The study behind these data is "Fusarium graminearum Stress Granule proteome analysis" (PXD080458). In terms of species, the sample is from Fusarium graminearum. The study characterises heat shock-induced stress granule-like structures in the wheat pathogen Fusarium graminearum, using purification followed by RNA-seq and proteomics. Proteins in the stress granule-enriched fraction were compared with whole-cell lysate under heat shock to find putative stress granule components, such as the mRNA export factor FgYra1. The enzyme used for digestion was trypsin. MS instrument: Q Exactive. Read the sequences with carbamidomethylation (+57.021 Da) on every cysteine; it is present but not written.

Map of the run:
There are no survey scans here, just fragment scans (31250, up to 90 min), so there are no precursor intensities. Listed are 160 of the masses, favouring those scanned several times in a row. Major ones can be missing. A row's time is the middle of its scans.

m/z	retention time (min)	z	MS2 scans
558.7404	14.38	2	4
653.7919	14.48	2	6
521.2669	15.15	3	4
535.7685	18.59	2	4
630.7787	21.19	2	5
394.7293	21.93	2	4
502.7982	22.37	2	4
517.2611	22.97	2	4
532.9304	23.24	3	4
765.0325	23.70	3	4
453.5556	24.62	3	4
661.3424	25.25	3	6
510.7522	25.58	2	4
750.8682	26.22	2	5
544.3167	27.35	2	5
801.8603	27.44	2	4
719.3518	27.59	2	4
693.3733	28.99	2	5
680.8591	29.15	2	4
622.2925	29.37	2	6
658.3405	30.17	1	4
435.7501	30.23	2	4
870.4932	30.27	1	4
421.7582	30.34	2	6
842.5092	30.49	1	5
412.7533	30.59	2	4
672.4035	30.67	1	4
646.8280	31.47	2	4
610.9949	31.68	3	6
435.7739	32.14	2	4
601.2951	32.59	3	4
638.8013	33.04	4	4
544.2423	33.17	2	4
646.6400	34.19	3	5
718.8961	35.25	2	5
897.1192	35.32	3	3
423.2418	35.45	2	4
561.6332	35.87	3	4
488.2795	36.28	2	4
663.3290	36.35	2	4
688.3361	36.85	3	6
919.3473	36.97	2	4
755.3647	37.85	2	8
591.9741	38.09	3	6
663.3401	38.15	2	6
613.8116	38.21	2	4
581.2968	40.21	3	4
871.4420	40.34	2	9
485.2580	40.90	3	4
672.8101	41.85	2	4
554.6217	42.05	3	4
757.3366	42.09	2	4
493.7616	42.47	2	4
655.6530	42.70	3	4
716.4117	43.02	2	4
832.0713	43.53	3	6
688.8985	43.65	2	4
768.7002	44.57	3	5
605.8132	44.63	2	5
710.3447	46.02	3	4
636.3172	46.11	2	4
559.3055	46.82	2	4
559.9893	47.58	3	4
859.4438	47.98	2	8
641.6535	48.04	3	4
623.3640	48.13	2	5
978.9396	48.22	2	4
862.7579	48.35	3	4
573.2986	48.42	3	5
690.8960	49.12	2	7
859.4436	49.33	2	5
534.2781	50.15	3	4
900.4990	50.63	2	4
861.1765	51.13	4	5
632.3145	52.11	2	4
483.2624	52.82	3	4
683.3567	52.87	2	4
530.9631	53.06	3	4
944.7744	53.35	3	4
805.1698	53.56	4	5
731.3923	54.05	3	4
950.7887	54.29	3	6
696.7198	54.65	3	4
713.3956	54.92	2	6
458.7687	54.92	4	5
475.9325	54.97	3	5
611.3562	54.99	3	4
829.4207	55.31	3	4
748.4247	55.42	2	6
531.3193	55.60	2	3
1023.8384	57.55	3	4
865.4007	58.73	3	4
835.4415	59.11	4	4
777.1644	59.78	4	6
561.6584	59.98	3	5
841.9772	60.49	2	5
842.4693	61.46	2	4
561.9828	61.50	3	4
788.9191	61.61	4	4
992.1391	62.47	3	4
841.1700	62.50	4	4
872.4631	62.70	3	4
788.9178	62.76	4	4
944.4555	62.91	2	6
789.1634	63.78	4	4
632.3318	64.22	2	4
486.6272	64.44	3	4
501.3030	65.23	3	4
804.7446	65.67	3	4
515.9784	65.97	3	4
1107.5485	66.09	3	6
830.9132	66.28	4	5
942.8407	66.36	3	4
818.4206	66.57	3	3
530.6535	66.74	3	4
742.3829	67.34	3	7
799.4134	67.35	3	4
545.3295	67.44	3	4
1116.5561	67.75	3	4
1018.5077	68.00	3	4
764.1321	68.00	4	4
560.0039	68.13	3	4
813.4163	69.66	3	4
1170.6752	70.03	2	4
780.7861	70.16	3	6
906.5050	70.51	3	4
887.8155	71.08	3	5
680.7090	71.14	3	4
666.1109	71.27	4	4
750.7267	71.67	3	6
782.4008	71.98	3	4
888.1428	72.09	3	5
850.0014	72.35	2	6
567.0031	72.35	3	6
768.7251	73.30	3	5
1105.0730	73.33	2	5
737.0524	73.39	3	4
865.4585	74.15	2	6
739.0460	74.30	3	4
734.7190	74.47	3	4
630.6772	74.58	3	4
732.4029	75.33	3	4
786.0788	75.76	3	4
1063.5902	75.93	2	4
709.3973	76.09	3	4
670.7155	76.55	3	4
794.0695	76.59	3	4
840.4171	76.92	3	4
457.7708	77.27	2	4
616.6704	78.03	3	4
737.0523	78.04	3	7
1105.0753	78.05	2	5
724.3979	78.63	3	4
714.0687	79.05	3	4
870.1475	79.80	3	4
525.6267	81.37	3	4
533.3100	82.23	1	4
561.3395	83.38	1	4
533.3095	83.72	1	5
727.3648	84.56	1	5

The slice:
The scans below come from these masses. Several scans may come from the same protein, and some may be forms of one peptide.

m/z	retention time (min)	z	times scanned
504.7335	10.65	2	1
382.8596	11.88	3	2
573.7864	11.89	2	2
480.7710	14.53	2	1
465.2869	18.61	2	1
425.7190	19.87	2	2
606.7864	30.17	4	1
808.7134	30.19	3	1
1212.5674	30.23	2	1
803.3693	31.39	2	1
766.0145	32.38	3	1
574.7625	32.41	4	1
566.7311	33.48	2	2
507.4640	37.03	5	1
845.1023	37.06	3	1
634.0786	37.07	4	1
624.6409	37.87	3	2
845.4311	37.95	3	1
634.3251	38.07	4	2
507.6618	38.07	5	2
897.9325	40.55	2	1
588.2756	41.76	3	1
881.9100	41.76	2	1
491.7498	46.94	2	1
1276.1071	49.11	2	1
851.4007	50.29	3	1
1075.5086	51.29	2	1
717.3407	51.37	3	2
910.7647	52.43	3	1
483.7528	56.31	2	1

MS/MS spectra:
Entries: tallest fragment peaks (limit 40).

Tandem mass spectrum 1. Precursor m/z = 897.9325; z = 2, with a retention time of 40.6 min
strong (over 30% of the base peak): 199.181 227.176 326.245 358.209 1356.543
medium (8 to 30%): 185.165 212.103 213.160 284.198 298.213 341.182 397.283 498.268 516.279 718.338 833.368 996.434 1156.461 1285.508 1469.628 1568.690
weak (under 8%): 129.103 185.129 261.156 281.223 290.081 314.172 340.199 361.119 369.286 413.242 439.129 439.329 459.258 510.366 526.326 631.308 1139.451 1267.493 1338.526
What each peak is: 129.103 y_1-H2O, 185.129 internal LA, 185.165 internal IV-CO, 199.181 a_2, 212.103 internal PN, 213.160 internal IV, 227.176 b_2, 261.156 y_2, 284.198 internal VLA, 290.081 internal EC, 314.172 internal LAE, 326.245 b_3, 340.199 y_3-H2O, 341.182 y_3-NH3, 358.209 y_3, 361.119 internal AEC, 397.283 internal IVLA, 413.242 internal VLAE, 439.129 internal CYD, 439.329 b_4, 459.258 y_4, 498.268 y_5-H2O, 510.366 b_5, 516.279 y_5, 631.308 y_6, 718.338 y_7, 833.368 y_8, 996.434 y_9, 1156.461 y_10, 1267.493 y_11-H2O, 1285.508 y_11, 1338.526 y_12-H2O, 1356.543 y_12, 1469.628 y_13, 1568.690 y_14
Match: IIVLAECYDSDGTPNK - 0.99

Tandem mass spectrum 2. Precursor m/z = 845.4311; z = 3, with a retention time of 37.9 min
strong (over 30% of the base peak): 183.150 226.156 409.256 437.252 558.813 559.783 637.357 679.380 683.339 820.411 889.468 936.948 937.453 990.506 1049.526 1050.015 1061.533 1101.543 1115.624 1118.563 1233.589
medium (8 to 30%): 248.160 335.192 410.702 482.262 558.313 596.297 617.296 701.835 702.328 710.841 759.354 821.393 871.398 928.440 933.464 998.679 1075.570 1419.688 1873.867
What each peak is: 226.156 internal PK, 248.160 y_2, 335.192 y_3, 409.256 a_4, 410.702 y_7(2+), 437.252 b_4, 482.262 y_4, 558.313 b_11(2+), 559.783 y_11(2+), 596.297 y_5, 617.296 y_12(2+), 683.339 y_6, 701.835 y_13-NH3(2+), 928.440 y_18-NH3(2+), 936.948 y_18(2+), 937.453 y_18(2+) M+1, 990.506 y_9, 1049.526 y_20(2+), 1061.533 y_10, 1101.543 y_11-NH3, 1115.624 b_11, 1118.563 y_11, 1233.589 y_12, 1419.688 y_13
Match: VSLHPKPIAGDWN[Deamidated]GAGLHSNFSTK - 0.99

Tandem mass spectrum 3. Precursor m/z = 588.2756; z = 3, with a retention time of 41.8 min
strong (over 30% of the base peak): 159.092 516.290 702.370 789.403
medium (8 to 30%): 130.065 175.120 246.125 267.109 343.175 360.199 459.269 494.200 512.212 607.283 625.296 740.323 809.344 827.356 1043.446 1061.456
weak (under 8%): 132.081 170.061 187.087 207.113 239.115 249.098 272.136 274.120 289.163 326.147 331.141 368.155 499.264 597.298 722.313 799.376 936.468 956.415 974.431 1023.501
What each peak is: 159.092 immonium W, 175.120 y_1, 239.115 a_2, 246.125 internal SW-CO, 249.098 b_2-H2O, 267.109 b_2, 272.136 y_2-NH3, 274.120 internal SW, 289.163 y_2, 331.141 internal SWG, 343.175 y_3-NH3, 360.199 y_3, 368.155 b_3, 459.269 y_4, 494.200 b_5-H2O, 499.264 y_5-NH3, 512.212 b_5, 516.290 y_5, 597.298 a_6, 607.283 b_6-H2O, 625.296 b_6, 702.370 y_6, 722.313 b_7-H2O, 740.323 b_7, 789.403 y_7, 809.344 b_8-H2O, 827.356 b_8, 936.468 y_8, 956.415 b_9-H2O, 974.431 b_9, 1023.501 y_9, 1043.446 b_10-H2O, 1061.456 b_10
Match: HETGSIDSFSWGVANR - 0.99

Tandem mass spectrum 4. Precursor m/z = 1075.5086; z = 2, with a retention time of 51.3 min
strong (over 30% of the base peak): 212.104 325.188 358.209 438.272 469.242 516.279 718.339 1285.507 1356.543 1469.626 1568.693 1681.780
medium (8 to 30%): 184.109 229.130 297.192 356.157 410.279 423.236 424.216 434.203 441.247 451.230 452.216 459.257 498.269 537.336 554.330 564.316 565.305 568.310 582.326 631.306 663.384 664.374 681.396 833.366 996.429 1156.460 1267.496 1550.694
Compared with scan 1, this peptide measures about 355.15 Da heavier. Shared peaks include scan 1's y_7, y_8, y_9, y_10, y_11, y_12, y_13 and y_14. Moved by the same mass: scan 1's b_2 to 582.326 (b_6 here), b_3 to 681.396 (b_7 here).
What each peak is: 184.109 internal PN-CO, 212.104 internal PN, 325.188 internal PNI, 356.157 b_4, 358.209 y_3, 438.272 internal PNII, 441.247 y_4-H2O, 451.230 b_5-H2O, 452.216 b_5-NH3, 459.257 y_4, 469.242 b_5, 498.269 y_5-H2O, 516.279 y_5, 554.330 a_6, 564.316 b_6-H2O, 565.305 b_6-NH3, 582.326 b_6, 631.306 y_6, 663.384 b_7-H2O, 664.374 b_7-NH3, 681.396 b_7, 718.339 y_7, 833.366 y_8, 996.429 y_9, 1156.460 y_10, 1267.496 y_11-H2O, 1285.507 y_11, 1356.543 y_12, 1469.626 y_13, 1550.694 y_14-H2O, 1568.693 y_14, 1681.780 y_15
Match: GSPNIIVLAECYDSDGTPNK - 0.99

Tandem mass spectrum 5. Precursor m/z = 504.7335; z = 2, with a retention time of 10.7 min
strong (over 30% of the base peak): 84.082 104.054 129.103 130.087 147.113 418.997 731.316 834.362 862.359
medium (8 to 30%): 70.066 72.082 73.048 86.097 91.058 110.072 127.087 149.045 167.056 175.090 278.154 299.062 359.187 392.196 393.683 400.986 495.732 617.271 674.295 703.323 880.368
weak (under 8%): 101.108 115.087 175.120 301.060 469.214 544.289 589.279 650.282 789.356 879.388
What each peak is: 84.082 immonium K-NH3, 101.108 immonium K, 104.054 immonium M, 129.103 y_1-H2O, 130.087 y_1-NH3, 147.113 y_1, 175.090 a_2, 278.154 y_2, 359.187 b_3, 392.196 y_4, 469.214 y_8(2+), 495.732 p-H2O(2+), 589.279 a_5, 617.271 b_5, 650.282 y_6, 674.295 b_6, 703.323 a_7, 731.316 b_7, 789.356 y_7-NH3, 834.362 a_8, 862.359 b_8
Match: AMREEGGMK - 0.99

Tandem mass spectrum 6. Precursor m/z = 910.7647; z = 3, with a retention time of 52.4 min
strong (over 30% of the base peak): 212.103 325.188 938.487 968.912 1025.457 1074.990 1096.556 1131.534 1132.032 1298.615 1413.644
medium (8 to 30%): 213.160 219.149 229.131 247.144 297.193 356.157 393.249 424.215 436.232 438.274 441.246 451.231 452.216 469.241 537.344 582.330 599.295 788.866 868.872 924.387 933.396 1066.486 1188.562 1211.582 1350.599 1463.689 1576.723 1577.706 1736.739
Relative to scan 4, this peptide measures about 580.27 Da heavier. Shared peaks include scan 4's b_4, b_5 and b_6. Shifted by that mass: scan 4's y_3 to 938.487 (y_7 here), y_5 to 1096.556 (y_9 here), y_6 to 1211.582 (y_10 here), y_7 to 1298.615 (y_11 here), y_8 to 1413.644 (y_12 here).
What each peak is: 212.103 internal PN, 213.160 internal IV, 325.188 internal PNI, 356.157 b_4, 436.232 y_3, 438.274 internal PNII, 441.246 a_5, 451.231 b_5-H2O, 452.216 b_5-NH3, 469.241 b_5, 537.344 internal PNIIV, 582.330 b_6, 599.295 y_4, 868.872 y_14(2+), 924.387 y_15-H2O(2+), 933.396 y_15(2+), 938.487 y_7, 968.912 y_16(2+), 1025.457 y_17(2+), 1074.990 y_18(2+), 1096.556 y_9, 1131.534 y_19(2+), 1132.032 y_19(2+) M+1, 1211.582 y_10, 1298.615 y_11, 1413.644 y_12, 1736.739 y_14
Match: GSPNIIVLAECYDSDGTPNKYNFR - 0.99

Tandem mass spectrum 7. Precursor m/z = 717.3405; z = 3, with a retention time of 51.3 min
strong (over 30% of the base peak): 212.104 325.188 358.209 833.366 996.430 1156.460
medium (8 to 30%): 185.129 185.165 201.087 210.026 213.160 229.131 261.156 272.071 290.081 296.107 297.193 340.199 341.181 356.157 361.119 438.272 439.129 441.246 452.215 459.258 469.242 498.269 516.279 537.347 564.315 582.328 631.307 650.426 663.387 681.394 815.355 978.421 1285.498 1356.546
The same neutral mass as scan 4, in a different charge state and at about the same time. Recurring here: scan 4's y_4, y_5, y_6, y_8, y_9, y_10, y_11 and y_12.
What each peak is: 185.129 internal LA, 185.165 internal IV-CO, 201.087 internal AE, 212.104 internal PN, 213.160 internal IV, 261.156 y_2, 272.071 internal EC-H2O, 290.081 internal EC, 325.188 internal PNI, 340.199 y_3-H2O, 341.181 y_3-NH3, 356.157 b_4, 358.209 y_3, 361.119 internal AEC, 438.272 internal PNII, 439.129 internal CYD, 441.246 y_4-H2O, 452.215 b_5-NH3, 459.258 y_4, 469.242 b_5, 498.269 y_5-H2O, 516.279 y_5, 564.315 b_6-H2O, 582.328 b_6, 631.307 y_6, 650.426 internal PNIIVL, 663.387 b_7-H2O, 681.394 b_7, 815.355 y_8-H2O, 833.366 y_8, 978.421 y_9-H2O, 996.430 y_9, 1156.460 y_10, 1285.498 y_11, 1356.546 y_12
Match: GSPNIIVLAECYDSDGTPNK - 0.99

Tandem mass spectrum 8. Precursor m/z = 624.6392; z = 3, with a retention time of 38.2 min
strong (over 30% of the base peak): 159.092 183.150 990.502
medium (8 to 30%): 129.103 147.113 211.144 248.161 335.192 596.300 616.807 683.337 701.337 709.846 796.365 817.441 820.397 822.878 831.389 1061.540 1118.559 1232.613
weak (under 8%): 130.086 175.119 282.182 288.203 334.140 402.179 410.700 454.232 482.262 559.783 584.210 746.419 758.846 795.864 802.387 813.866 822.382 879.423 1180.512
Relative to scan 2, the neutral mass is about 662.38 Da lighter. Recurring here: that scan's y_4, y_5, y_6, y_7(2+), y_9, y_10, y_11 and y_11(2+).
What each peak is: 129.103 y_1-H2O, 130.086 y_1-NH3, 147.113 y_1, 183.150 a_2, 211.144 b_2, 248.161 y_2, 282.182 b_3, 335.192 y_3, 410.700 y_7(2+), 454.232 b_5, 482.262 y_4, 559.783 y_11(2+), 596.300 y_5, 616.807 y_12(2+), 683.337 y_6, 701.337 y_13-NH3(2+), 709.846 y_13(2+), 758.846 y_14-NH3(2+), 795.864 y_15(2+), 796.365 y_15(2+) M+1, 802.387 y_7-H2O, 820.397 y_7, 822.382 y_16-H2O(2+), 822.878 y_16-NH3(2+), 831.389 y_16(2+), 879.423 y_17-NH3(2+), 990.502 y_9, 1061.540 y_10, 1118.559 y_11, 1232.613 y_12
Match: PIAGDWNGAGLHSNFSTK - 0.99

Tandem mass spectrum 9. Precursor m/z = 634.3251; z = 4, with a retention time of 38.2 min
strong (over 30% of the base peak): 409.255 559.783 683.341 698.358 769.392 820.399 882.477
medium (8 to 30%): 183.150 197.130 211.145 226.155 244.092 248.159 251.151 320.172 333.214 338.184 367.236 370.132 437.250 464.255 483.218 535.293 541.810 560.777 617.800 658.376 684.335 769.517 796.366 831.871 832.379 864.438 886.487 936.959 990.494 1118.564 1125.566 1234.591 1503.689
The same neutral mass as scan 2, in a different charge state and at about the same time. Recurring here: scan 2's b_4, y_2, y_6, y_9, y_11, y_11(2+) and y_18(2+).
What each peak is: 244.092 internal AGD, 248.159 y_2, 320.172 internal SLH-H2O, 338.184 internal SLH, 409.255 a_4, 437.250 b_4, 464.255 y_4-H2O, 559.783 y_11(2+), 683.341 y_6, 796.366 y_15(2+), 820.399 y_7, 831.871 y_16(2+), 832.379 y_16(2+) M+1, 936.959 y_18(2+), 990.494 y_9, 1118.564 y_11
Match: VSLHPKPIAGDWN[Deamidated]GAGLHSNFSTK - 0.85 or something else - 0.15

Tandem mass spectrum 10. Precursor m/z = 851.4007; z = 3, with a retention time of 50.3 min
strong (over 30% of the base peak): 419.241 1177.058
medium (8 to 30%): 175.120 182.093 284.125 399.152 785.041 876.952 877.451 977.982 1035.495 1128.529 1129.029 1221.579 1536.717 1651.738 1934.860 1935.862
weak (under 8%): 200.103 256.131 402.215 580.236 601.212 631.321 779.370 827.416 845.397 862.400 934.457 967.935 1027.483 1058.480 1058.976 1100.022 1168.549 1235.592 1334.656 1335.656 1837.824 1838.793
What each peak is: 175.120 y_1, 182.093 b_2-H2O, 200.103 b_2, 284.125 internal PGE, 399.152 internal PGEN[Deamidated], 402.215 y_3-NH3, 419.241 y_3, 580.236 b_6-H2O, 601.212 internal PGEN[Deamidated]SD, 631.321 y_5, 785.041 y_20(3+), 827.416 y_13(2+), 845.397 p-H2O(3+), 876.952 y_14(2+), 877.451 y_14(2+) M+1, 934.457 y_15(2+), 977.982 y_16(2+), 1035.495 y_17(2+), 1058.480 b_19-H2O(2+), 1058.976 b_19-NH3(2+), 1100.022 y_18(2+), 1128.529 y_19(2+), 1129.029 y_19(2+) M+1, 1168.549 y_20-NH3(2+), 1177.058 y_20(2+), 1221.579 y_10
Match: QAPGEN[Deamidated]SDVYLRPCAVYPDPFR - 0.99

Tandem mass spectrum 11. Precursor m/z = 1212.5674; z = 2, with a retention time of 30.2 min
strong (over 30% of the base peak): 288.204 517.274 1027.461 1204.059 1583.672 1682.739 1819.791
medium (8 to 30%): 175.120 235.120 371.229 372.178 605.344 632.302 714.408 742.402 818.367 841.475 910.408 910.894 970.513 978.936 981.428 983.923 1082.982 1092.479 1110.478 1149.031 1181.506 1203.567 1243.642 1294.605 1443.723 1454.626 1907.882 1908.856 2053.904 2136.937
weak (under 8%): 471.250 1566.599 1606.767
What each peak is: 175.120 y_1, 235.120 internal PH, 288.204 y_2, 371.229 b_3, 372.178 internal PHH, 471.250 internal PHHV, 517.274 y_4, 605.344 b_5, 632.302 y_5, 714.408 a_6, 742.402 b_6, 818.367 y_7, 841.475 b_7, 910.408 y_15(2+), 970.513 b_8, 978.936 y_16(2+), 981.428 y_8, 1027.461 y_17(2+), 1082.982 y_18-H2O(2+), 1092.479 y_9-H2O, 1110.478 y_9, 1181.506 y_10, 1203.567 p-H2O(2+), 1204.059 p-NH3(2+), 1243.642 b_10, 1294.605 y_11, 1443.723 b_12, 1454.626 y_12, 1583.672 y_13, 1606.767 b_13, 1682.739 y_14, 1819.791 y_15, 1907.882 b_16, 2053.904 y_17, 2136.937 b_18
Match: KLEPHHVECIAEYGEDNDLR - 0.99

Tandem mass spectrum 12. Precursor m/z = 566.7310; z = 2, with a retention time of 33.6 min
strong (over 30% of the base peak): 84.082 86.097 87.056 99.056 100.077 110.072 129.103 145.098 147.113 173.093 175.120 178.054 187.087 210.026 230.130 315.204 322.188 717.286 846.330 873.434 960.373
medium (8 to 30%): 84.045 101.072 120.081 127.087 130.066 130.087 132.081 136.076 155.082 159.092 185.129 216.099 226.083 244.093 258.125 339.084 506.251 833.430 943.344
What each peak is: none made
Match: no confident match

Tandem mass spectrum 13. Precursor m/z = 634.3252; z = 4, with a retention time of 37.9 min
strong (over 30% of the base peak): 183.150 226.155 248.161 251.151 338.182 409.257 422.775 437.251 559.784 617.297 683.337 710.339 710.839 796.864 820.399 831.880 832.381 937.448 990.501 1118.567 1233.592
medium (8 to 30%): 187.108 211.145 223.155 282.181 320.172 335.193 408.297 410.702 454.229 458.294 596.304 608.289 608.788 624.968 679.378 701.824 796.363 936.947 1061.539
The same neutral mass as scan 2, at another charge and at about the same time. Recurring here: scan 2's y_7(2+), y_9, y_10, y_11, y_11(2+), y_12, y_12(2+) and y_18(2+).
What each peak is: 183.150 internal PI-CO, 187.108 b_2, 211.145 internal PI, 223.155 internal LH-CO, 226.155 internal PK, 248.161 y_2, 251.151 internal LH, 282.181 b_3-H2O, 320.172 internal SLH-H2O, 335.193 y_3, 338.182 internal SLH, 409.257 a_4, 410.702 y_7(2+), 437.251 b_4, 454.229 internal PIAGD, 559.784 y_11(2+), 596.304 y_5, 608.289 y_12-H2O(2+), 608.788 y_12-NH3(2+), 617.297 y_12(2+), 624.968 y_18(3+), 683.337 y_6, 701.824 y_13-NH3(2+), 710.339 y_13(2+), 710.839 y_13(2+) M+1, 796.363 y_15(2+), 796.864 y_15(2+) M+1, 820.399 y_7, 831.880 y_16(2+), 832.381 y_16(2+) M+1, 936.947 y_18(2+), 937.448 y_18(2+) M+1, 990.501 y_9, 1061.539 y_10, 1118.567 y_11, 1233.592 y_12
Match: VSLHPKPIAGDWN[Deamidated]GAGLHSNFSTK - 0.99

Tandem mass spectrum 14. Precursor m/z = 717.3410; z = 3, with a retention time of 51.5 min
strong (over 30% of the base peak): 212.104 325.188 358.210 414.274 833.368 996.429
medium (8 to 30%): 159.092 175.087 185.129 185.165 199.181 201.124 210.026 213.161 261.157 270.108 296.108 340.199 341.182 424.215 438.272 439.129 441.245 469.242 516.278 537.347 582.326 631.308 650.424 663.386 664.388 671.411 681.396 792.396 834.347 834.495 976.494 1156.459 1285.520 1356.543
The same neutral mass as scan 4, at another charge and at about the same time. The peaks in common include scan 4's b_7, y_3, y_5, y_6, y_8, y_9, y_10 and y_12.
What each peak is: 185.129 internal LA, 185.165 internal IV-CO, 212.104 internal PN, 213.161 internal IV, 261.157 y_2, 325.188 internal PNI, 340.199 y_3-H2O, 341.182 y_3-NH3, 358.210 y_3, 438.272 internal PNII, 439.129 internal CYD, 441.245 y_4-H2O, 469.242 b_5, 516.278 y_5, 582.326 b_6, 631.308 y_6, 650.424 internal PNIIVL, 663.386 b_7-H2O, 681.396 b_7, 833.368 y_8, 996.429 y_9, 1156.459 y_10, 1356.543 y_12
Match: GSPNIIVLAECYDSDGTPNK - 0.99

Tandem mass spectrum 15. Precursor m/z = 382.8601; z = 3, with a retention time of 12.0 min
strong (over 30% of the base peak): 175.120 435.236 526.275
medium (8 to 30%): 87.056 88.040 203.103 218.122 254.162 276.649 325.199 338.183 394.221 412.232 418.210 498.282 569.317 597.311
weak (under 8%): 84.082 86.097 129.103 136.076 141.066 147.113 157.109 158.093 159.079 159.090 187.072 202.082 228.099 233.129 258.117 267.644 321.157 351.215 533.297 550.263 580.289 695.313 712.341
What each peak is: 87.056 immonium N, 88.040 immonium D, 136.076 immonium Y, 157.109 y_1-H2O, 158.093 y_1-NH3, 175.120 y_1, 187.072 internal AD, 202.082 internal SN, 218.122 y_3(2+), 254.162 b_2, 321.157 y_2-NH3, 325.199 b_3, 338.183 y_2, 394.221 b_4-H2O, 412.232 b_4, 418.210 y_3-NH3, 435.236 y_3, 498.282 a_5, 526.275 b_5, 550.263 y_4, 569.317 a_6, 580.289 b_6-NH3, 597.311 b_6, 695.313 b_7-NH3, 712.341 b_7
Match: RPASNADPYR - 0.99

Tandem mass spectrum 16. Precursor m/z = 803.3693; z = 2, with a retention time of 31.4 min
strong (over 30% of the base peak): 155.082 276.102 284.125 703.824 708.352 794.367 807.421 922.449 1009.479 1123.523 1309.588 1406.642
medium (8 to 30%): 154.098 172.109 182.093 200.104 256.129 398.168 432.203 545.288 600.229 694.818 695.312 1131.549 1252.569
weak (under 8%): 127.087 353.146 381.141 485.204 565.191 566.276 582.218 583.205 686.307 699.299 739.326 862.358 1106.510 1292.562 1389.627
What each peak is: 127.087 internal PG-CO, 155.082 internal PG, 172.109 a_2, 182.093 b_2-H2O, 200.104 b_2, 276.102 y_2, 284.125 internal PGE, 398.168 internal PGEN, 432.203 y_3, 485.204 internal PGENS, 545.288 y_4, 600.229 internal PGENSD, 694.818 y_12-H2O(2+), 695.312 y_12-NH3(2+), 703.824 y_12(2+), 708.352 y_5, 794.367 p-H2O(2+), 807.421 y_6, 922.449 y_7, 1009.479 y_8, 1123.523 y_9, 1252.569 y_10, 1292.562 y_11-NH3, 1309.588 y_11, 1389.627 y_12-NH3, 1406.642 y_12
Match: QAPGENSDVYLRPC - 0.99

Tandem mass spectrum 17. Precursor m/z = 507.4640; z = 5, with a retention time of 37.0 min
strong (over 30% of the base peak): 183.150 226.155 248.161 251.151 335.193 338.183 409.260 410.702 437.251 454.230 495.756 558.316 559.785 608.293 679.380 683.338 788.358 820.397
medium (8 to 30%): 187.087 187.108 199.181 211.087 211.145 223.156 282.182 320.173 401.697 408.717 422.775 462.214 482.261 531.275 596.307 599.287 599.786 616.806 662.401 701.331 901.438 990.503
Against scan 9, the neutral mass is about 0.99 Da lighter. The peaks in common include that scan's b_4, y_2, y_6, y_7, y_9 and y_11(2+).
What each peak is: 183.150 internal PI-CO, 187.108 b_2, 211.145 internal PI, 223.156 internal LH-CO, 226.155 internal PK, 248.161 y_2, 251.151 internal LH, 282.182 b_3-H2O, 320.173 internal SLH-H2O, 335.193 y_3, 338.183 internal SLH, 401.697 y_7-H2O(2+), 409.260 a_4, 410.702 y_7(2+), 437.251 b_4, 454.230 internal PIAGD, 482.261 y_4, 495.756 y_9(2+), 531.275 y_10(2+), 558.316 b_11(2+), 559.785 y_11(2+), 596.307 y_5, 608.293 y_12-NH3(2+), 616.806 y_12(2+), 662.401 b_6, 683.338 y_6, 701.331 y_13-NH3(2+), 820.397 y_7, 990.503 y_9
Match: VSLHPKPIAGDWNGAGLHSNFSTK - 0.99

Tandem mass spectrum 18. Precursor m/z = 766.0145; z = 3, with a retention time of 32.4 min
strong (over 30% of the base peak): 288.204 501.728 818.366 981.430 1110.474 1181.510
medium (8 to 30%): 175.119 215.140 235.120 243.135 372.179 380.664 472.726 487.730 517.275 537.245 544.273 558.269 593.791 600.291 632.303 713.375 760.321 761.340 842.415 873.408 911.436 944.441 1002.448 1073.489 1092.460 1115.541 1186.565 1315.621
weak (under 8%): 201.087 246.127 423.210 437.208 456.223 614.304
Against scan 11, the neutral mass is about 128.10 Da lighter. The peaks in common include scan 11's y_1, y_2, y_4, y_5, y_7, y_8, y_9 and y_10. Shifted by that mass: that scan's b_3 to 243.135 (b_2 here), b_6 to 614.304 (b_5 here), b_7 to 713.375 (b_6 here), b_8 to 842.415 (b_7 here), b_10 to 1115.541 (b_9 here).
What each peak is: 175.119 y_1, 201.087 internal AE, 215.140 a_2, 235.120 internal PH, 243.135 b_2, 288.204 y_2, 372.179 internal PHH, 501.728 b_8(2+), 517.275 y_4, 558.269 b_9(2+), 593.791 b_10(2+), 600.291 internal PHHVE, 614.304 b_5, 632.303 y_5, 713.375 b_6, 760.321 internal PHHVEC, 761.340 y_6, 818.366 y_7, 842.415 b_7, 981.430 y_8, 1002.448 b_8, 1092.460 y_9-H2O, 1110.474 y_9, 1115.541 b_9, 1181.510 y_10, 1186.565 b_10, 1315.621 b_11
Match: LEPHHVECIAEYGEDNDLR - 0.99

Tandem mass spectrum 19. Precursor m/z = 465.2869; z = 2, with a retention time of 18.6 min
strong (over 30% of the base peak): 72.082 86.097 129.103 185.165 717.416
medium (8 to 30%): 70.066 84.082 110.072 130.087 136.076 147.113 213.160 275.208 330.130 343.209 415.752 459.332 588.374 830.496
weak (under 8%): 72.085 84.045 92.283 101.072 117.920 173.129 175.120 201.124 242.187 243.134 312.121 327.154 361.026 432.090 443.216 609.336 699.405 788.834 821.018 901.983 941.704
What each peak is: 72.082 immonium V, 84.045 immonium E-H2O, 84.082 immonium K-NH3, 86.097 immonium L/I, 129.103 y_1-H2O, 130.087 y_1-NH3, 147.113 y_1, 185.165 a_2, 213.160 b_2, 242.187 internal LK, 243.134 internal IE, 275.208 y_2, 312.121 internal EEA-H2O, 330.130 internal EEA, 415.752 y_7(2+), 443.216 internal IEEA, 459.332 y_4, 588.374 y_5, 699.405 y_6-H2O, 717.416 y_6, 830.496 y_7
Match: VIEEALKK - 0.99

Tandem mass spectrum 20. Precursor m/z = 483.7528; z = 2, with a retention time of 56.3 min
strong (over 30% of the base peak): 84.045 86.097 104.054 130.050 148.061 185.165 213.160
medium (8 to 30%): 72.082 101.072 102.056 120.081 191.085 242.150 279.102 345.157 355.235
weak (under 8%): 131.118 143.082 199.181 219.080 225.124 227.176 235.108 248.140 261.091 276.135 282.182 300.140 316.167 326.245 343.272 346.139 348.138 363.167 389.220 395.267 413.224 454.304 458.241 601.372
What each peak is: 72.082 immonium V, 84.045 immonium E-H2O, 86.097 immonium L/I, 101.072 immonium Q, 102.056 immonium E, 104.054 immonium M, 120.081 immonium F, 130.050 y_1-H2O, 148.061 y_1, 185.165 a_2, 191.085 internal SM-CO, 199.181 internal LL-CO, 213.160 b_2, 219.080 internal SM, 227.176 internal LL, 235.108 internal FS, 242.150 internal LQ, 248.140 internal QF-CO, 261.091 y_2-H2O, 276.135 internal QF, 279.102 y_2, 326.245 b_3, 345.157 internal QFS-H2O, 355.235 internal LLQ, 363.167 internal QFS, 389.220 internal LQF, 454.304 b_4, 601.372 b_5
Match: VLLQFSME - 0.99

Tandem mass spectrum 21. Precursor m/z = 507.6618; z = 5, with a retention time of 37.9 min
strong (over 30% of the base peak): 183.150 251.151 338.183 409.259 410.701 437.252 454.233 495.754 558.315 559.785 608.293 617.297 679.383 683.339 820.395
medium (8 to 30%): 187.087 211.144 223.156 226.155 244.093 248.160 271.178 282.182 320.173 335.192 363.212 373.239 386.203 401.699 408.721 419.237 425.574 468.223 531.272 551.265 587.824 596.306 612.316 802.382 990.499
Same neutral mass as scan 13, at another charge and at about the same time. Shared peaks include that scan's y_3, y_5, y_6, y_7, y_7(2+), y_9, y_11(2+) and y_12(2+).
What each peak is: 183.150 internal PI-CO, 211.144 internal PI, 223.156 internal LH-CO, 226.155 internal PK, 244.093 internal AGD, 248.160 y_2, 251.151 internal LH, 282.182 b_3-H2O, 320.173 internal SLH-H2O, 335.192 y_3, 338.183 internal SLH, 363.212 internal HPK, 401.699 y_7-H2O(2+), 409.259 a_4, 410.701 y_7(2+), 419.237 b_4-H2O, 437.252 b_4, 454.233 internal PIAGD, 495.754 y_9(2+), 531.272 y_10(2+), 551.265 y_11-NH3(2+), 558.315 b_11(2+), 559.785 y_11(2+), 596.306 y_5, 608.293 y_12-H2O(2+), 617.297 y_12(2+), 683.339 y_6, 802.382 y_7-H2O, 820.395 y_7, 990.499 y_9
Match: VSLHPKPIAGDWN[Deamidated]GAGLHSNFSTK - 0.90

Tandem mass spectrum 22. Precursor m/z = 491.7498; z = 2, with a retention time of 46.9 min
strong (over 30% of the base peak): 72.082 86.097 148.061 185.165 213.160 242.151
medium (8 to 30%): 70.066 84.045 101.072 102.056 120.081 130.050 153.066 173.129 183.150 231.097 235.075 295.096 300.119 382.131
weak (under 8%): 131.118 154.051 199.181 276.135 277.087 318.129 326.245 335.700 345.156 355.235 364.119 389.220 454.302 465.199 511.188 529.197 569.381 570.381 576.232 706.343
Compared with scan 20, this peptide measures about 15.99 Da heavier. Recurring here: scan 20's b_2, b_3, b_4 and y_1. Shifted by that mass: that scan's y_2 to 295.096.
What each peak is: 72.082 immonium V, 84.045 immonium E-H2O, 86.097 immonium L/I, 101.072 immonium Q, 102.056 immonium E, 120.081 immonium F, 130.050 y_1-H2O, 148.061 y_1, 185.165 a_2, 213.160 b_2, 231.097 y_2-CH4SO, 235.075 internal SM[Oxidation], 242.151 internal LQ, 276.135 internal QF, 277.087 y_2-H2O, 295.096 y_2, 318.129 y_3-CH4SO, 326.245 b_3, 355.235 internal LLQ, 364.119 y_3-H2O, 382.131 y_3, 389.220 internal LQF, 454.302 b_4, 465.199 y_4-CH4SO, 511.188 y_4-H2O, 529.197 y_4, 706.343 y_6-CH4SO
Match: VLLQFSM[Oxidation]E - 0.99

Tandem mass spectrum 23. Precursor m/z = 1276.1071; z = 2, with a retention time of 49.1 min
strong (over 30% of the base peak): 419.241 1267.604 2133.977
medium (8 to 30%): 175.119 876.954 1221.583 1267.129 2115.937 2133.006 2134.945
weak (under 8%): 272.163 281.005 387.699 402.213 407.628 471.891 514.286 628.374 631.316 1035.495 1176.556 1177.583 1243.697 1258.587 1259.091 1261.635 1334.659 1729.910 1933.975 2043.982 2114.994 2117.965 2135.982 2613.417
Relative to scan 10, this peptide measures about 0.98 Da lighter. The peaks in common include scan 10's y_1, y_3, y_5, y_10 and y_14(2+). Shifted by that mass, divided by the ion's charge: scan 10's y_20(2+) to 1176.556.
What each peak is: 175.119 y_1, 402.213 y_3-NH3, 419.241 y_3, 631.316 y_5, 876.954 y_14(2+), 1176.556 y_20(2+), 1221.583 y_10, 1267.604 p-NH3(2+), 2114.994 b_19-H2O, 2115.937 b_19-NH3, 2133.006 b_19
Match: QAPGENSDVYLRPCAVYPDPFR - 0.90

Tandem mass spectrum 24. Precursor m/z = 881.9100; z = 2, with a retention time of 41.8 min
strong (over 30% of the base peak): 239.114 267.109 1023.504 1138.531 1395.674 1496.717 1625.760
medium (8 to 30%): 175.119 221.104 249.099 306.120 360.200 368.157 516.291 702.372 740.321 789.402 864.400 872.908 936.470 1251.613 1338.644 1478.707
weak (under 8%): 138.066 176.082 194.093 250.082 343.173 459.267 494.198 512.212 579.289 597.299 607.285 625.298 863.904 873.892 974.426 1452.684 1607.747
The same neutral mass as scan 3, in a different charge state and at about the same time. Recurring here: scan 3's y_1, y_3, y_4, y_5, y_6, y_7, y_8 and y_9.
What each peak is: 175.119 y_1, 239.114 a_2, 249.099 b_2-H2O, 267.109 b_2, 343.173 y_3-NH3, 360.200 y_3, 368.157 b_3, 459.267 y_4, 494.198 b_5-H2O, 512.212 b_5, 516.291 y_5, 597.299 a_6, 607.285 b_6-H2O, 625.298 b_6, 702.372 y_6, 740.321 b_7, 789.402 y_7, 872.908 p-H2O(2+), 936.470 y_8, 974.426 b_9, 1023.504 y_9, 1138.531 y_10, 1251.613 y_11, 1338.644 y_12, 1395.674 y_13, 1478.707 y_14-H2O, 1496.717 y_14, 1607.747 y_15-H2O, 1625.760 y_15
Match: HETGSIDSFSWGVANR - 0.99

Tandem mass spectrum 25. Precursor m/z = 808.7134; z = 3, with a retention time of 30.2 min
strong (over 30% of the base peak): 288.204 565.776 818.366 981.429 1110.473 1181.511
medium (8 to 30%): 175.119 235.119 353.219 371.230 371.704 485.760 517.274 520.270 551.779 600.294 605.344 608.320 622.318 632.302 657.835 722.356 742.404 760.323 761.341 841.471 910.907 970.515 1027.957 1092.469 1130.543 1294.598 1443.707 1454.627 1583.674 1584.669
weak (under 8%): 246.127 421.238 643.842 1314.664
Same neutral mass as scan 11, in a different charge state and at about the same time. Recurring here: that scan's y_5, y_7, y_8, y_9, y_10, y_11, y_12 and y_13.
What each peak is: 175.119 y_1, 235.119 internal PH, 288.204 y_2, 353.219 b_3-H2O, 371.230 b_3, 371.704 b_6(2+), 421.238 b_7(2+), 485.760 b_8(2+), 517.274 y_4, 565.776 b_9(2+), 600.294 internal PHHVE, 605.344 b_5, 622.318 b_10(2+), 632.302 y_5, 657.835 b_11(2+), 722.356 b_12(2+), 742.404 b_6, 760.323 internal PHHVEC, 761.341 y_6, 818.366 y_7, 841.471 b_7, 970.515 b_8, 981.429 y_8, 1092.469 y_9-H2O, 1110.473 y_9, 1130.543 b_9, 1181.511 y_10, 1294.598 y_11, 1314.664 b_11, 1443.707 b_12, 1454.627 y_12, 1583.674 y_13, 1584.669 y_13 M+1
Match: KLEPHHVECIAEYGEDNDLR - 0.99

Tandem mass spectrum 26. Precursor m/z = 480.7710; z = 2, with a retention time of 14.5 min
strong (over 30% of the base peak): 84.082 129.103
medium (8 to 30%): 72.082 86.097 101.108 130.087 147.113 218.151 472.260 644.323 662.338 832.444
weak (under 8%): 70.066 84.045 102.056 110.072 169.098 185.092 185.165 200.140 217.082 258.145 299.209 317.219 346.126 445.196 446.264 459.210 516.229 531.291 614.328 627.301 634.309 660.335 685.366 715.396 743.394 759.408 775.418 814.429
What each peak is: 72.082 immonium V, 84.045 immonium E-H2O, 84.082 immonium K-NH3, 86.097 immonium L/I, 101.108 a_1, 102.056 immonium E, 129.103 y_1-H2O, 130.087 y_1-NH3, 147.113 y_1, 169.098 b_2-NH3, 200.140 y_2-H2O, 217.082 internal SE, 218.151 y_2, 258.145 b_5(2+), 299.209 b_3, 317.219 y_3, 346.126 internal SEE, 445.196 internal SEEV, 446.264 y_4, 459.210 internal ISEE, 472.260 p-NH3(2+), 627.301 b_6-NH3, 644.323 b_6, 662.338 y_6, 715.396 a_7, 743.394 b_7, 775.418 y_7, 814.429 b_8, 832.444 y_8
Match: KGISEEVAK - 0.99

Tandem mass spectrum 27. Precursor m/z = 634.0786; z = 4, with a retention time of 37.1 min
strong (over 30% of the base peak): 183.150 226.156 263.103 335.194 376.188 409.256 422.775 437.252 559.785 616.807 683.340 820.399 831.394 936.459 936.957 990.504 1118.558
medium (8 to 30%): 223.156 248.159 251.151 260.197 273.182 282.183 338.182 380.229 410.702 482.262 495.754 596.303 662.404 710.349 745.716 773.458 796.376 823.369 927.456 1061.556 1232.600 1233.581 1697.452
The same neutral mass as scan 17, in a different charge state and at about the same time. Recurring here: scan 17's y_5, y_6, y_7, y_7(2+), y_9, y_9(2+), y_11(2+) and y_12(2+).
What each peak is: 223.156 internal LH-CO, 226.156 internal PK, 248.159 y_2, 251.151 internal LH, 282.183 b_3-H2O, 335.194 y_3, 338.182 internal SLH, 380.229 b_7(2+), 409.256 a_4, 410.702 y_7(2+), 437.252 b_4, 482.262 y_4, 495.754 y_9(2+), 559.785 y_11(2+), 596.303 y_5, 616.807 y_12(2+), 662.404 b_6, 683.340 y_6, 820.399 y_7, 831.394 y_16(2+), 927.456 y_18-H2O(2+), 936.459 y_18(2+), 936.957 y_18(2+) M+1, 990.504 y_9, 1118.558 y_11, 1232.600 y_12
Match: VSLHPKPIAGDWNGAGLHSNFSTK - 0.99

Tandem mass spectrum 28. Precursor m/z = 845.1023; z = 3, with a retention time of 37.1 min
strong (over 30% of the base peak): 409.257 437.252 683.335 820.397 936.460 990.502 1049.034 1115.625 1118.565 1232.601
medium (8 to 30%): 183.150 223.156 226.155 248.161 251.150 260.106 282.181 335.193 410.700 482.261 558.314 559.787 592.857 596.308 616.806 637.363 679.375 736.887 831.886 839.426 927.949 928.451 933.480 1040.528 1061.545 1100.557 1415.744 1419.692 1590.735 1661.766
Same neutral mass as scan 27, in a different charge state and at about the same time. The peaks in common include that scan's y_7, y_7(2+), y_9, y_11, y_11(2+), y_12, y_12(2+) and y_18(2+).
What each peak is: 223.156 internal LH-CO, 226.155 internal PK, 248.161 y_2, 251.150 internal LH, 282.181 b_3-H2O, 335.193 y_3, 409.257 a_4, 410.700 y_7(2+), 437.252 b_4, 482.261 y_4, 558.314 b_11(2+), 559.787 y_11(2+), 596.308 y_5, 616.806 y_12(2+), 683.335 y_6, 736.887 b_14(2+), 820.397 y_7, 839.426 p-NH3(3+), 927.949 y_18-NH3(2+), 928.451 y_18-NH3(2+) M+1, 933.480 y_8, 936.460 y_18(2+), 990.502 y_9, 1040.528 y_20-NH3(2+), 1049.034 y_20(2+), 1061.545 y_10, 1100.557 y_11-H2O, 1115.625 b_11, 1118.565 y_11, 1232.601 y_12, 1415.744 b_13, 1590.735 y_15, 1661.766 y_16
Match: VSLHPKPIAGDWNGAGLHSNFSTK - 0.99

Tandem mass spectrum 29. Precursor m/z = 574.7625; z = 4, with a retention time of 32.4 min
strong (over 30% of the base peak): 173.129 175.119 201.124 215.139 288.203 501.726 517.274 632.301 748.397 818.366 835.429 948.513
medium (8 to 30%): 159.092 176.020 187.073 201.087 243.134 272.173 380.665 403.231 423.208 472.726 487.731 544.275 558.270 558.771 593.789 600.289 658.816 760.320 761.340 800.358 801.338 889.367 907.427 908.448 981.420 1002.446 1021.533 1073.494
Same neutral mass as scan 18, in a different charge state and at about the same time. The peaks in common include scan 18's b_10(2+), y_1, y_2, y_4, y_5, y_6, y_7 and y_8.
What each peak is: 175.119 y_1, 187.073 internal GE, 201.087 internal AE, 215.139 a_2, 243.134 b_2, 288.203 y_2, 403.231 y_3, 501.726 b_8(2+), 517.274 y_4, 558.270 b_9(2+), 558.771 b_9(2+) M+1, 593.789 b_10(2+), 600.289 internal PHHVE, 632.301 y_5, 760.320 internal PHHVEC, 761.340 y_6, 800.358 y_7-H2O, 801.338 y_7-NH3, 818.366 y_7, 981.420 y_8, 1002.446 b_8
Match: LEPHHVECIAEYGEDNDLR - 0.99

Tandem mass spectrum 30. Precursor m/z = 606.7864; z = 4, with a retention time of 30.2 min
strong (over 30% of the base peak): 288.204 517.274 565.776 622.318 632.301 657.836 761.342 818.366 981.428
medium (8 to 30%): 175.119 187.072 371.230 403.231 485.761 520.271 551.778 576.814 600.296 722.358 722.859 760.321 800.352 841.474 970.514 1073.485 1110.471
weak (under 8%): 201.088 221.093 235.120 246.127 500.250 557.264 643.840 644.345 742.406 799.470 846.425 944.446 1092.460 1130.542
The same neutral mass as scan 25, in a different charge state and at about the same time. The peaks in common include scan 25's y_1, y_2, y_4, y_5, y_6, y_7, y_8 and y_9.
What each peak is: 175.119 y_1, 187.072 internal GE, 201.088 internal AE, 221.093 internal YG, 235.120 internal PH, 288.204 y_2, 371.230 b_3, 403.231 y_3, 485.761 b_8(2+), 500.250 y_4-NH3, 517.274 y_4, 557.264 b_9-NH3(2+), 565.776 b_9(2+), 622.318 b_10(2+), 632.301 y_5, 657.836 b_11(2+), 722.358 b_12(2+), 722.859 b_12(2+) M+1, 742.406 b_6, 760.321 internal PHHVEC, 761.342 y_6, 800.352 y_7-H2O, 818.366 y_7, 841.474 b_7, 970.514 b_8, 981.428 y_8, 1092.460 y_9-H2O, 1110.471 y_9, 1130.542 b_9
Match: KLEPHHVECIAEYGEDNDLR - 0.99

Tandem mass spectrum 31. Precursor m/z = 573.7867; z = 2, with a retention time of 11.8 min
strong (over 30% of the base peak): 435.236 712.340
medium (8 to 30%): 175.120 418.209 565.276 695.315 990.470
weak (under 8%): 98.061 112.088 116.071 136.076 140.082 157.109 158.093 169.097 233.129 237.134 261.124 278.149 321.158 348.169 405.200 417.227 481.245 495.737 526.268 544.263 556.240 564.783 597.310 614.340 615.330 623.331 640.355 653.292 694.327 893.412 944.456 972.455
The same neutral mass as scan 15, in a different charge state and at about the same time. Shared peaks include scan 15's b_6, b_7, y_1 and y_3.
What each peak is: 112.088 immonium R-NH3, 136.076 immonium Y, 157.109 y_1-H2O, 158.093 y_1-NH3, 169.097 internal PA, 175.120 y_1, 233.129 internal PY-CO, 237.134 b_2-NH3, 261.124 internal PY, 321.158 y_2-NH3, 405.200 b_8(2+), 417.227 y_3-H2O, 418.209 y_3-NH3, 435.236 y_3, 495.737 y_9(2+), 556.240 internal PASNAD, 564.783 p-H2O(2+), 565.276 p-NH3(2+), 597.310 b_6, 694.327 b_7-H2O, 695.315 b_7-NH3, 712.340 b_7, 893.412 y_8, 944.456 a_9, 972.455 b_9, 990.470 y_9
Match: RPASNADPYR - 0.99

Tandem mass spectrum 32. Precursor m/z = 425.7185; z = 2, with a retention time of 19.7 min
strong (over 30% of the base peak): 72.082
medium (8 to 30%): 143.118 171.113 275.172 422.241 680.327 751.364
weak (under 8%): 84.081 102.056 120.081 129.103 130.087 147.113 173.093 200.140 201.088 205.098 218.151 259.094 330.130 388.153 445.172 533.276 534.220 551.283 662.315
What each peak is: 72.082 immonium V, 84.081 immonium K-NH3, 102.056 immonium E, 120.081 immonium F, 129.103 y_1-H2O, 130.087 y_1-NH3, 143.118 a_2, 147.113 y_1, 171.113 b_2, 173.093 internal AE-CO, 200.140 y_2-H2O, 201.088 internal AE, 205.098 internal FG, 218.151 y_2, 259.094 internal EE, 275.172 y_3, 330.130 internal AEE, 422.241 y_4, 533.276 y_5-H2O, 551.283 y_5, 662.315 y_6-H2O, 680.327 y_6, 751.364 y_7
Match: VAEEFGAK - 0.99

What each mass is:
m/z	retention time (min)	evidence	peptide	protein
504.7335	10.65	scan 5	AMREEGGMK	Glutamine synthetase (A0A2H3FFJ6)
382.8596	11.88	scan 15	RPASNADPYR	Glutamine synthetase (A0A2H3FFJ6)
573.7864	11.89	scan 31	RPASNADPYR	Glutamine synthetase (A0A2H3FFJ6)
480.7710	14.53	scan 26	KGISEEVAK	Large ribosomal subunit protein eL24-related N-terminal domain-containing protein (A0A2H3G692)
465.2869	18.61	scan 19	VIEEALKK	Glutamine synthetase (A0A2H3FFJ6)
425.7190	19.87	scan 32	VAEEFGAK	Glutamine synthetase (A0A2H3FFJ6)
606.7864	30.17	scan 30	KLEPHHVECIAEYGEDNDLR	Glutamine synthetase (A0A2H3FFJ6)
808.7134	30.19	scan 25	KLEPHHVECIAEYGEDNDLR	Glutamine synthetase (A0A2H3FFJ6)
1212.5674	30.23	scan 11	KLEPHHVECIAEYGEDNDLR	Glutamine synthetase (A0A2H3FFJ6)
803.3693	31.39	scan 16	QAPGENSDVYLRPC	Glutamine synthetase (A0A2H3FFJ6)
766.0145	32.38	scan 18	LEPHHVECIAEYGEDNDLR	Glutamine synthetase (A0A2H3FFJ6)
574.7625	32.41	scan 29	LEPHHVECIAEYGEDNDLR	Glutamine synthetase (A0A2H3FFJ6)
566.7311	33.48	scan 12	unknown	-
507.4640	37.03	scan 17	VSLHPKPIAGDWNGAGLHSNFSTK	Glutamine synthetase (A0A2H3FFJ6)
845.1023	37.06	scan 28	VSLHPKPIAGDWNGAGLHSNFSTK	Glutamine synthetase (A0A2H3FFJ6)
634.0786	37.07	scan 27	VSLHPKPIAGDWNGAGLHSNFSTK	Glutamine synthetase (A0A2H3FFJ6)
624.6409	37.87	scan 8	PIAGDWNGAGLHSNFSTK	Glutamine synthetase (A0A2H3FFJ6)
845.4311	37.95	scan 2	VSLHPKPIAGDWN[Deamidated]GAGLHSNFSTK	Glutamine synthetase (A0A2H3FFJ6)
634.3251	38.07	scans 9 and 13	VSLHPKPIAGDWN[Deamidated]GAGLHSNFSTK	Glutamine synthetase (A0A2H3FFJ6)
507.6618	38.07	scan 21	VSLHPKPIAGDWN[Deamidated]GAGLHSNFSTK	Glutamine synthetase (A0A2H3FFJ6)
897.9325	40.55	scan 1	IIVLAECYDSDGTPNK	Glutamine synthetase (A0A2H3FFJ6)
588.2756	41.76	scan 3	HETGSIDSFSWGVANR	Glutamine synthetase (A0A2H3FFJ6)
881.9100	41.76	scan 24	HETGSIDSFSWGVANR	Glutamine synthetase (A0A2H3FFJ6)
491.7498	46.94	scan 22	VLLQFSM[Oxidation]E	Glutamine synthetase (A0A2H3FFJ6)
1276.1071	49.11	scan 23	QAPGENSDVYLRPCAVYPDPFR	Glutamine synthetase (A0A2H3FFJ6)
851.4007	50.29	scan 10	QAPGEN[Deamidated]SDVYLRPCAVYPDPFR	Glutamine synthetase (A0A2H3FFJ6)
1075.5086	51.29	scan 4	GSPNIIVLAECYDSDGTPNK	Glutamine synthetase (A0A2H3FFJ6)
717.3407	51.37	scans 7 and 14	GSPNIIVLAECYDSDGTPNK	Glutamine synthetase (A0A2H3FFJ6)
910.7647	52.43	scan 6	GSPNIIVLAECYDSDGTPNKYNFR	Glutamine synthetase (A0A2H3FFJ6)
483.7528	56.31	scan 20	VLLQFSME	Glutamine synthetase (A0A2H3FFJ6)

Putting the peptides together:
- Scans 1, 2, 3, 4, 5, 6, 7, 8, 9, 10, 11, 13, 14, 15, 16, 17, 18, 19, 20, 21, 22, 23, 24, 25, 27, 28, 29, 30, 31 and 32: 15 peptides of Glutamine synthetase (FUG_LOCUS35025, A0A2H3FFJ6, Gibberella zeae). These scans cover residues 66-111, 225-292, 297-312, 334-343 and 347-354 of its 354 residues.